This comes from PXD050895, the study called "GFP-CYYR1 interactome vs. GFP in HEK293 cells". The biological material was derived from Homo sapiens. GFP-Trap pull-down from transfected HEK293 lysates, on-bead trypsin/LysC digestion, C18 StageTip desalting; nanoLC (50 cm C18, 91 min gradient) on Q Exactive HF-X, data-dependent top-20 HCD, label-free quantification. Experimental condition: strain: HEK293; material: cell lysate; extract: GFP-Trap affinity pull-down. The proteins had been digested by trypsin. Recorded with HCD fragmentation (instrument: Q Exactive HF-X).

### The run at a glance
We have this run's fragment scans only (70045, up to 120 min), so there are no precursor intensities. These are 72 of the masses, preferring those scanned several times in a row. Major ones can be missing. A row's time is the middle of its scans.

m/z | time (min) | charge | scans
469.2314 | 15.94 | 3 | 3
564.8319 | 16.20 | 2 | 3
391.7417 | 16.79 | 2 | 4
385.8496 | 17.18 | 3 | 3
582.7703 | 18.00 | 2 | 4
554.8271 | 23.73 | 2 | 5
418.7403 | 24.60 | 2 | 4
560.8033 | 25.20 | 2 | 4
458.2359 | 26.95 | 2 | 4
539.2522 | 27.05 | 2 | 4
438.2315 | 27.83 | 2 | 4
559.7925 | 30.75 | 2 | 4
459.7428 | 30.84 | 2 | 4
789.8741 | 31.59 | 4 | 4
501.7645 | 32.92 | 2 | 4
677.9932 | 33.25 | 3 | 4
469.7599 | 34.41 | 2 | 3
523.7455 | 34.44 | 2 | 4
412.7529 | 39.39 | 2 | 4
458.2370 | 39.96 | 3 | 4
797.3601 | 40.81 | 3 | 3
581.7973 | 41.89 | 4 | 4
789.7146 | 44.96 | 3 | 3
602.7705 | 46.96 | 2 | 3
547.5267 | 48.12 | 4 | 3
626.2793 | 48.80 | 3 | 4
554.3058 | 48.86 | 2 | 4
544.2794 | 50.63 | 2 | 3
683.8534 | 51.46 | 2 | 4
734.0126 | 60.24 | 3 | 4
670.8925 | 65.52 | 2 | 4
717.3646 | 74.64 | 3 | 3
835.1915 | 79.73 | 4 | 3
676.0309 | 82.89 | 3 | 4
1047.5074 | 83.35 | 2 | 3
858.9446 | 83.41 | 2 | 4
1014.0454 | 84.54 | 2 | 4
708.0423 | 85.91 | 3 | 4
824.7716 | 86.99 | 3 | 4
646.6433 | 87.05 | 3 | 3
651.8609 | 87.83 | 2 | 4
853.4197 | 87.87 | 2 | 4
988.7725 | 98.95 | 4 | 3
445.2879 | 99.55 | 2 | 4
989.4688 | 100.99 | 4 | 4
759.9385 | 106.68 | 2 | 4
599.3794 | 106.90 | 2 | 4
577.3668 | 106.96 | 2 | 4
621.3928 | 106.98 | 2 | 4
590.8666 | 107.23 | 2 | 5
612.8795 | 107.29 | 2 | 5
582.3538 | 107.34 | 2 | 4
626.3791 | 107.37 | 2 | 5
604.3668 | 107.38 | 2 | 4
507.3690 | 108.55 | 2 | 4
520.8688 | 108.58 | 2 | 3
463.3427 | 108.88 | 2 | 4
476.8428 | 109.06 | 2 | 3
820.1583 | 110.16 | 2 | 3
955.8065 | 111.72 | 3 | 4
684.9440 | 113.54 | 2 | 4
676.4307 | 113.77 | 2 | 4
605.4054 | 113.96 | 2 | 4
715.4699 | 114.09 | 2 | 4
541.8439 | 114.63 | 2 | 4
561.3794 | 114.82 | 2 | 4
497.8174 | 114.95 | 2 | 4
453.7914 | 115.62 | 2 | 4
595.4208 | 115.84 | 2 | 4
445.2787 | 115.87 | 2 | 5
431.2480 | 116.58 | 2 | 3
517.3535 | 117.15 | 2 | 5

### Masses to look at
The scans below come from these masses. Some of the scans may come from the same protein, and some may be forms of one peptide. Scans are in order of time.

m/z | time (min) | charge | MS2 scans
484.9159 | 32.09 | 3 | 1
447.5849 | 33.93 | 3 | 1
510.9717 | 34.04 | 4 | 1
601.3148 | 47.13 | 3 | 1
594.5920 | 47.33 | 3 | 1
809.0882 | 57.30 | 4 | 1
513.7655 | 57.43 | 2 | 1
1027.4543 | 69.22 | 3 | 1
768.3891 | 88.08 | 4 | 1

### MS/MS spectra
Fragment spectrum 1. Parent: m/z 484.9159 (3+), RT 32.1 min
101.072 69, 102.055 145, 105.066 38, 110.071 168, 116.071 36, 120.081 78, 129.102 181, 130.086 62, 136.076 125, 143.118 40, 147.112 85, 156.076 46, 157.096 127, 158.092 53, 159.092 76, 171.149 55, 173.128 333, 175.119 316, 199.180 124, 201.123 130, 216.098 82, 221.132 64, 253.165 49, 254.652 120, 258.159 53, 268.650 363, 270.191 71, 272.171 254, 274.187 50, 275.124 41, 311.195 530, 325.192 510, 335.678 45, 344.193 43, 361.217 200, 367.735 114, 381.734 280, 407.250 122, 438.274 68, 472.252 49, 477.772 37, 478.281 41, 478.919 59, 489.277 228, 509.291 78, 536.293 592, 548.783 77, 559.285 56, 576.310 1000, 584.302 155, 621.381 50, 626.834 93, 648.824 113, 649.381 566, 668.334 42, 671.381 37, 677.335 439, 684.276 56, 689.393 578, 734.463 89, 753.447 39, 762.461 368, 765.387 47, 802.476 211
Fragment assignments:
| m/z | ion |
|---|---|
| 175.12 | y1 +R |
| 272.17 | y2 +P |
| 548.78 | y9^2 |
| 584.30 | y10^2 +A |
| 648.82 | y11^2 +E |
| 677.34 | y12^2 +G |
| 157.10 | b2 +VG |
| 158.09 | y1-NH3 |
| 765.39 | y7-NH3 |
| 668.33 | y12-H2O^2 |
| 129.10 | a2 |
| 101.07 | Imm-Q |
| 102.06 | Imm-E |
| 159.09 | Imm-W |
Peptide candidates:
1. VGEAWQERPGAPR: 99%
Looks chimeric with: LRHEILLSQSVR [z=3] - b2 270.19, y2 274.19, y3 361.22, b3 407.25, y4 489.28, b4 536.29, y5 576.31, y6 689.39, b6 762.46, y7 802.48

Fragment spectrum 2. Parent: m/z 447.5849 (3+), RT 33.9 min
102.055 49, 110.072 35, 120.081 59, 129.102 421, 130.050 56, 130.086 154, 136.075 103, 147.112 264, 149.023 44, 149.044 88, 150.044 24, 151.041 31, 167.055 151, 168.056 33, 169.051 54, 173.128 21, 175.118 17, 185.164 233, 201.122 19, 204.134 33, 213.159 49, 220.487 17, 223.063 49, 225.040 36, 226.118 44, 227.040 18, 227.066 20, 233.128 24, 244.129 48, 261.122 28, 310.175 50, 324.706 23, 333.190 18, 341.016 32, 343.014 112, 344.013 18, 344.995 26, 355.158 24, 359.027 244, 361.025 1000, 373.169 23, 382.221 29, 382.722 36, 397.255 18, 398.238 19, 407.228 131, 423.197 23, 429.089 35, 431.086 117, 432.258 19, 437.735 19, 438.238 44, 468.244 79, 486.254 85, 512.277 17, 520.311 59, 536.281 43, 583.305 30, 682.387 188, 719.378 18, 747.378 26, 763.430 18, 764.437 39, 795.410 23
Fragment assignments:
| m/z | ion |
|---|---|
| 147.11 | y1 +K |
| 204.13 | y2 +G |
| 795.41 | y7 |
| 333.19 | b3 +KFG |
| 432.26 | b4 +V |
| 129.10 | y1-H2O |
| 130.09 | y1-NH3 |
| 120.08 | Imm-F |
Peptide candidates:
1. KFGVLSDNFKGK picked at isotope +1: 35%
2. TVISDHINKWK: 15%

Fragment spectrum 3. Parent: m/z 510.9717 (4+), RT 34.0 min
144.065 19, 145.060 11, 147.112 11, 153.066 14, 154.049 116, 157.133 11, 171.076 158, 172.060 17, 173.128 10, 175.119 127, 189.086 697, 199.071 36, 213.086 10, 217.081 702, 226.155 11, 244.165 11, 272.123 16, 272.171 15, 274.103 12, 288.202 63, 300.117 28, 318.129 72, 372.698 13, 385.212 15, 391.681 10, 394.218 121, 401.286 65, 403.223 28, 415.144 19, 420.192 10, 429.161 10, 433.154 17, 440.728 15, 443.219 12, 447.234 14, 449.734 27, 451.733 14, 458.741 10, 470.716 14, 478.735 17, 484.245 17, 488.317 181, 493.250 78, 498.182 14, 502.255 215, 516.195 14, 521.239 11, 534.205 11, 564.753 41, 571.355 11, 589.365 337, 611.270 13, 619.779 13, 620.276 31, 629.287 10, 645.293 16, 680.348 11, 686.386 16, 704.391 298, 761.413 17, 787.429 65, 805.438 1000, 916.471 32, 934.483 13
Fragment assignments:
| m/z | ion |
|---|---|
| 175.12 | y1 +R |
| 443.22 | y3 +HM |
| 645.29 | y5 +CV |
| 391.68 | y6^2 +H |
| 420.19 | y7^2 +G |
| 470.72 | y8^2 +T |
| 521.24 | y9^2 +T |
| 564.75 | y10^2 +S |
| 619.78 | y11-H2O^2 |
| 620.28 | y11-NH3^2 |
Peptide candidates:
1. YGDGGSTFQSTTGHCVHMR: 90%
Looks chimeric with: SETDTSLIR [z=2] - b2 217.08, y2 288.20, b3 318.13, y3 401.29, b4 433.15, y4 488.32, b5 534.21, y5 589.37, y6 704.39, y7 805.44, y8 934.48

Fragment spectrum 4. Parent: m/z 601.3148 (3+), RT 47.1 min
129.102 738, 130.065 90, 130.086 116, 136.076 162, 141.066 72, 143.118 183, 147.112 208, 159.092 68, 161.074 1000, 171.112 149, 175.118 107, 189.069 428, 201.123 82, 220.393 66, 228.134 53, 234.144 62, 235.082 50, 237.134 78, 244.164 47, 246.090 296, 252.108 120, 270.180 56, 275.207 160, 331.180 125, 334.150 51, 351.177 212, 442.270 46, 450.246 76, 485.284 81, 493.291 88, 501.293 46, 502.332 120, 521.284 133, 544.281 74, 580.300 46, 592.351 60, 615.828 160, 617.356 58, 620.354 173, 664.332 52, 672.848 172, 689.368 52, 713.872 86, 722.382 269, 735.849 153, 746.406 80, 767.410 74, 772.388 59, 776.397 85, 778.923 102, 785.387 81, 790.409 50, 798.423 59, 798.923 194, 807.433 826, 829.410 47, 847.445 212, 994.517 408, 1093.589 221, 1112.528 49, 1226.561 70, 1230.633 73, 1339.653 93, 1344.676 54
Fragment assignments:
| m/z | ion |
|---|---|
| 147.11 | y1 +K |
| 275.21 | y2 +K |
| 502.33 | y4 +NL |
| 617.36 | y5 +D |
| 746.41 | y6 +E |
| 847.45 | y7 +T |
| 994.52 | y8 +F |
| 1093.59 | y9 +V |
| 615.83 | y10^2 +H |
| 1344.68 | y11 +N |
| 672.85 | y11^2 |
| 722.38 | y12^2 +V |
| 778.92 | y13^2 +L |
| 807.43 | y14^2 +G |
| 189.07 | b2 +GM |
| 246.09 | b3 +G |
| 129.10 | y1-H2O |
| 130.09 | y1-NH3 |
| 664.33 | y11-NH3^2 |
| 713.87 | y12-NH3^2 |
| 798.42 | y14-H2O^2 |
| 798.92 | y14-NH3^2 |
| 161.07 | a2 |
| 143.12 | internal-GL-CO |
| 171.11 | internal-GL |
| 228.13 | internal-NL |
| 237.13 | internal-HV |
| 252.11 | internal-NH |
| 270.18 | internal-GLV |
| 351.18 | internal-VNH |
| 450.25 | internal-VNHV |
Peptide candidates:
1. GMGLVNHVFTEDNLKK: 99%

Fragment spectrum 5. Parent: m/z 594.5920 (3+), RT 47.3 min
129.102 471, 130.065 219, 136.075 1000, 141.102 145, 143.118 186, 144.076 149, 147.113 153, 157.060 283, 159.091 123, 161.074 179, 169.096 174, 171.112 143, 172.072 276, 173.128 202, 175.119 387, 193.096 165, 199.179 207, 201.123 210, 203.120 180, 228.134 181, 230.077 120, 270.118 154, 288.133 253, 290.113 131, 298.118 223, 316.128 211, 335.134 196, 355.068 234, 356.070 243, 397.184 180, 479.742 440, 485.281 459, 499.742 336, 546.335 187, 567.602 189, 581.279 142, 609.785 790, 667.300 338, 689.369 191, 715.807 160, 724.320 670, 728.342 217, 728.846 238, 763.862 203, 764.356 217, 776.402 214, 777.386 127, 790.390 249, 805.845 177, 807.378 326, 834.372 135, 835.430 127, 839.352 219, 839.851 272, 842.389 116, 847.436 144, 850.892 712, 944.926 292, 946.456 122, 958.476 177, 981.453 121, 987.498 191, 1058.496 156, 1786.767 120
Fragment assignments:
| m/z | ion |
|---|---|
| 175.12 | y1 +R |
| 499.74 | y9^2 |
| 581.28 | y10^2 +Y |
| 609.79 | y11^2 +G |
| 667.30 | y12^2 +D |
| 724.32 | y13^2 +N |
| 805.85 | y14^2 +Y |
| 834.37 | y15^2 +G |
| 172.07 | b2 +NG |
| 335.13 | b3 +Y |
| 981.45 | y9-NH3 |
| 715.81 | y13-NH3^2 |
| 144.08 | a2 |
| 136.08 | Imm-Y |
Peptide candidates:
1. NGYNDGYGFGSDRFGR: 99%

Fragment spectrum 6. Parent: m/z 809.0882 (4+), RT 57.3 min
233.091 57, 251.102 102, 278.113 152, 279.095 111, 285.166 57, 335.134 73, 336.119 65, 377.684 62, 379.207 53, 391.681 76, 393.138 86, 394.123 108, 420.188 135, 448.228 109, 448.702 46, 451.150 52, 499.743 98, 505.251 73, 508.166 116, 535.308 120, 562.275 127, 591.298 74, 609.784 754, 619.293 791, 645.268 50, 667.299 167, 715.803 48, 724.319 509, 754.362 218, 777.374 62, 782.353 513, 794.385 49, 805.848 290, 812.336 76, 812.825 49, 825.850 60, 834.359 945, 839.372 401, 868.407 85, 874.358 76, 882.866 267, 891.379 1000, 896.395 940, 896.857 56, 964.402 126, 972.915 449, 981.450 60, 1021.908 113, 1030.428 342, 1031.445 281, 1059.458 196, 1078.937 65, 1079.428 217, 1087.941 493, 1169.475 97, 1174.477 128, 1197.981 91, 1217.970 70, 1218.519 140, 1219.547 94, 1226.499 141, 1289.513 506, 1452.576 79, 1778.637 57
Relative to scan 5, the neutral mass is about 1451.57 Da heavier. Recurring here: that scan's y9^2, y11^2, y12^2, y13^2, y14^2 and y15^2.
Fragment assignments:
| m/z | ion |
|---|---|
| 379.21 | y3 +FGR |
| 535.31 | y4 +R |
| 794.39 | y7 +GSD |
| 499.74 | y9^2 +GF |
| 609.78 | y11^2 +GY |
| 667.30 | y12^2 +D |
| 724.32 | y13^2 +N |
| 805.85 | y14^2 +Y |
| 834.36 | y15^2 +G |
| 891.38 | y16^2 +N |
| 972.92 | y17^2 +Y |
| 1030.43 | y18^2 +D |
| 1087.94 | y19^2 +D |
| 1169.48 | y20^2 +Y |
| 1197.98 | y21^2 +G |
| 1226.50 | y22^2 +G |
| 285.17 | b3 +RGA |
| 448.23 | b4 +Y |
| 505.25 | b5 +G |
| 562.28 | b6 +G |
| 619.29 | b7 +G |
| 782.35 | b8 +Y |
| 391.68 | b8^2 |
| 839.37 | b9 +G |
| 420.19 | b9^2 |
| 896.40 | b10 +G |
| 448.70 | b10^2 |
| 1059.46 | b11 +Y |
| 1174.48 | b12 +D |
| 1289.51 | b13 +D |
| 645.27 | b13^2 |
| 1452.58 | b14 +Y |
| 981.45 | y9-NH3 |
| 715.80 | y13-NH3^2 |
| 825.85 | y15-NH3^2 |
| 882.87 | y16-NH3^2 |
| 964.40 | y17-NH3^2 |
| 1021.91 | y18-NH3^2 |
| 1078.94 | y19-H2O^2 |
| 1079.43 | y19-NH3^2 |
| 1217.97 | y22-NH3^2 |
| 591.30 | a7 |
| 754.36 | a8 |
| 868.41 | a10 |
| 251.10 | internal-YD-CO |
| 278.11 | internal-YN |
| 279.10 | internal-YD |
| 335.13 | internal-YNG |
| 336.12 | internal-GYD |
| 393.14 | internal-DYN |
| 394.12 | internal-YDD |
| 508.17 | internal-DDYN |
Peptide candidates:
1. RGAYGGGYGGYDDYNGYNDGYGFGSDRFGR: 99%

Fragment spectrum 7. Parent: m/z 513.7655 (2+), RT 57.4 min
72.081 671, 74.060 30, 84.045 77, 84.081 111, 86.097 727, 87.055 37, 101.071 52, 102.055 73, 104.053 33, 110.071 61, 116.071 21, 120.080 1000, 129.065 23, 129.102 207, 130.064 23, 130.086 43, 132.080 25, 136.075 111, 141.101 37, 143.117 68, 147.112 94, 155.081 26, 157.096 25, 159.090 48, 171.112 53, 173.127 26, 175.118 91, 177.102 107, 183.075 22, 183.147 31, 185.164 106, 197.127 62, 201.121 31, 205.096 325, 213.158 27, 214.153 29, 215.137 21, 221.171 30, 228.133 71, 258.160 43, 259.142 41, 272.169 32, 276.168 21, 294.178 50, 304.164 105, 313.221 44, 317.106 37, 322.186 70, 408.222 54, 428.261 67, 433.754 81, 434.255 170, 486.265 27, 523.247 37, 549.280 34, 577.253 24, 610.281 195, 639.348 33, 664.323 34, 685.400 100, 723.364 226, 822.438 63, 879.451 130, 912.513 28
Fragment assignments:
| m/z | ion |
|---|---|
| 147.11 | y1 +K |
| 294.18 | y2 +F |
| 408.22 | y3 +N |
| 523.25 | y4 +D |
| 610.28 | y5 +S |
| 723.36 | y6 +L |
| 822.44 | y7 +V |
| 879.45 | y8 +G |
| 205.10 | b2 +FG |
| 304.16 | b3 +V |
| 129.10 | y1-H2O |
| 130.09 | y1-NH3 |
| 486.27 | b5-H2O |
| 177.10 | a2 |
| 276.17 | a3 |
| 157.10 | internal-GV |
| 173.13 | internal-LS-CO |
| 185.16 | internal-VL-CO |
| 201.12 | internal-LS |
| 213.16 | internal-VL |
| 317.11 | internal-SDN |
| 72.08 | Imm-V |
| 84.08 | Imm-K-NH3 |
| 86.10 | Imm-L/I |
| 87.06 | Imm-N |
| 120.08 | Imm-F |
Peptide candidates:
1. FGVLSDNFK: 99%

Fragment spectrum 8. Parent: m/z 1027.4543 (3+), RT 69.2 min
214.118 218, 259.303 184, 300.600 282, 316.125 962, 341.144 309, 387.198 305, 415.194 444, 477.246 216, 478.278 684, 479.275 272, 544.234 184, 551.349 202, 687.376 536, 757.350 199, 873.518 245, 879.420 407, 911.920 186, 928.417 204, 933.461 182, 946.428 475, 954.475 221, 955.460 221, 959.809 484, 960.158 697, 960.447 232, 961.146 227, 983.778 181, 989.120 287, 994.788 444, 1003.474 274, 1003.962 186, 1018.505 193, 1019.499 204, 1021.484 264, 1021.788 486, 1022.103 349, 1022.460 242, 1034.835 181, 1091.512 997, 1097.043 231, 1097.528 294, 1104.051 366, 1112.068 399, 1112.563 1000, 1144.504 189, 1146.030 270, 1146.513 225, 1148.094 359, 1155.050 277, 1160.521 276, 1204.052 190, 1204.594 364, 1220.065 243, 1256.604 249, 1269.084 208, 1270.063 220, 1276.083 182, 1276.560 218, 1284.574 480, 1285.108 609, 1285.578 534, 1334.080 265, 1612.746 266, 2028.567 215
Fragment assignments:
| m/z | ion |
|---|---|
| 478.28 | y4 |
| 879.42 | y8 |
| 1091.51 | y10 +PD |
| 1003.47 | y18^2 |
| 1146.03 | y20^2 +WV |
| 1269.08 | y22^2 +MD |
| 316.13 | b3 +SNN |
| 415.19 | b4 +V |
| 544.23 | b5 +E |
| 911.92 | b16^2 |
| 1160.52 | y11-H3PO4 |
| 954.48 | y18-H3PO4^2 |
| 1097.04 | y20-H3PO4^2 |
| 1220.07 | y22-H3PO4^2 |
| 946.43 | b17-H3PO4^2 |
| 387.20 | a4 |
| 994.79 | precursor-H3PO4^3 |
| 1021.79 | precursor-NH3^3 |
Peptide candidates:
1. SNNVEMDWVLKHTGPNS[Phospho]PDTANDGFVR: 85%

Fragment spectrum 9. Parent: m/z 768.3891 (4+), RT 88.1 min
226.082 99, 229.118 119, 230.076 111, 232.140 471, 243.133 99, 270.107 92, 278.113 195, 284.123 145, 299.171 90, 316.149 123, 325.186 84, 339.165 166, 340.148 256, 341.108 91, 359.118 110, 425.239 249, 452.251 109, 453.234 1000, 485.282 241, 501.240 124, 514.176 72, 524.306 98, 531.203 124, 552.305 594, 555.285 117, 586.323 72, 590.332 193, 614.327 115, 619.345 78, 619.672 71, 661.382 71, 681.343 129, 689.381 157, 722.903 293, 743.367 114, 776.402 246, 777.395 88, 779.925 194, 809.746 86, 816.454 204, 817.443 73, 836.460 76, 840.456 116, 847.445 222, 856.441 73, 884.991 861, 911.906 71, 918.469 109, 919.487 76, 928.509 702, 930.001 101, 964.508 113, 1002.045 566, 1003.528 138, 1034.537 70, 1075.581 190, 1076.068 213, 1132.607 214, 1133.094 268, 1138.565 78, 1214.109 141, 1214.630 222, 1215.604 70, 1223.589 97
Fragment assignments:
| m/z | ion |
|---|---|
| 232.14 | y2 +GR |
| 501.24 | y5 +GPD |
| 614.33 | y6 +I |
| 743.37 | y7 +E |
| 856.44 | y8 +I |
| 722.90 | y13^2 |
| 779.93 | y14^2 +N |
| 836.46 | y15^2 +L |
| 884.99 | y16^2 +P |
| 590.33 | y16^3 |
| 928.51 | y17^2 +S |
| 619.35 | y17^3 |
| 1002.05 | y18^2 +F |
| 1075.58 | y19^2 +F |
| 1132.61 | y20^2 +N |
| 809.75 | y21^3 +Y |
| 847.45 | y22^3 +I |
| 531.20 | b5 |
| 284.12 | b3-H2O |
| 514.18 | b5-NH3 |
| 229.12 | internal-DI |
| 230.08 | internal-ND |
| 243.13 | internal-IE |
| 270.11 | internal-GPD |
| 278.11 | internal-YN |
| 325.19 | internal-PLN |
| 341.11 | internal-END-H2O |
| 359.12 | internal-END |
Peptide candidates:
1. ATENDIYNFFSPLNPVRVHIEIGPDGR: 99%

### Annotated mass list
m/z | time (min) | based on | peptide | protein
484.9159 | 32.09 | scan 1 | VGEAWQERPGAPR | ZNF185 (or a close relative)
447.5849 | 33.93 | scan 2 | KFGVLSDNFKGK picked at isotope +1 (only a guess) | PPAT, if the peptide is right
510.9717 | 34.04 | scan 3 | YGDGGSTFQSTTGHCVHMR | HNRNPH1
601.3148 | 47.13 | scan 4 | GMGLVNHVFTEDNLKK | PPAT
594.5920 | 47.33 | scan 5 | NGYNDGYGFGSDRFGR | HNRNPH1
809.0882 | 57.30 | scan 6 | RGAYGGGYGGYDDYNGYNDGYGFGSDRFGR | HNRNPH1
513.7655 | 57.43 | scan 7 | FGVLSDNFK | PPAT
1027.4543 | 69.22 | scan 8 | SNNVEMDWVLKHTGPNS[Phospho]PDTANDGFVR | HNRNPH1
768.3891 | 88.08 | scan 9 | ATENDIYNFFSPLNPVRVHIEIGPDGR | HNRNPH1 (or a close relative)

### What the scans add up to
- Scans 3, 5, 6, 8 and 9: 5 peptides of Heterogeneous nuclear ribonucleoprotein H (HNRNPH1, P31943). These scans cover residues 88-114, 233-262, 276-294 and 300-326 of its 449 residues. 1 of the peptides could also come from a close relative.
- Scans 4 and 7: 2 peptides of Amidophosphoribosyltransferase (PPAT, Q06203). These scans cover residues 66-81 and 373-381 of its 517 residues. Scan 2 may belong here too.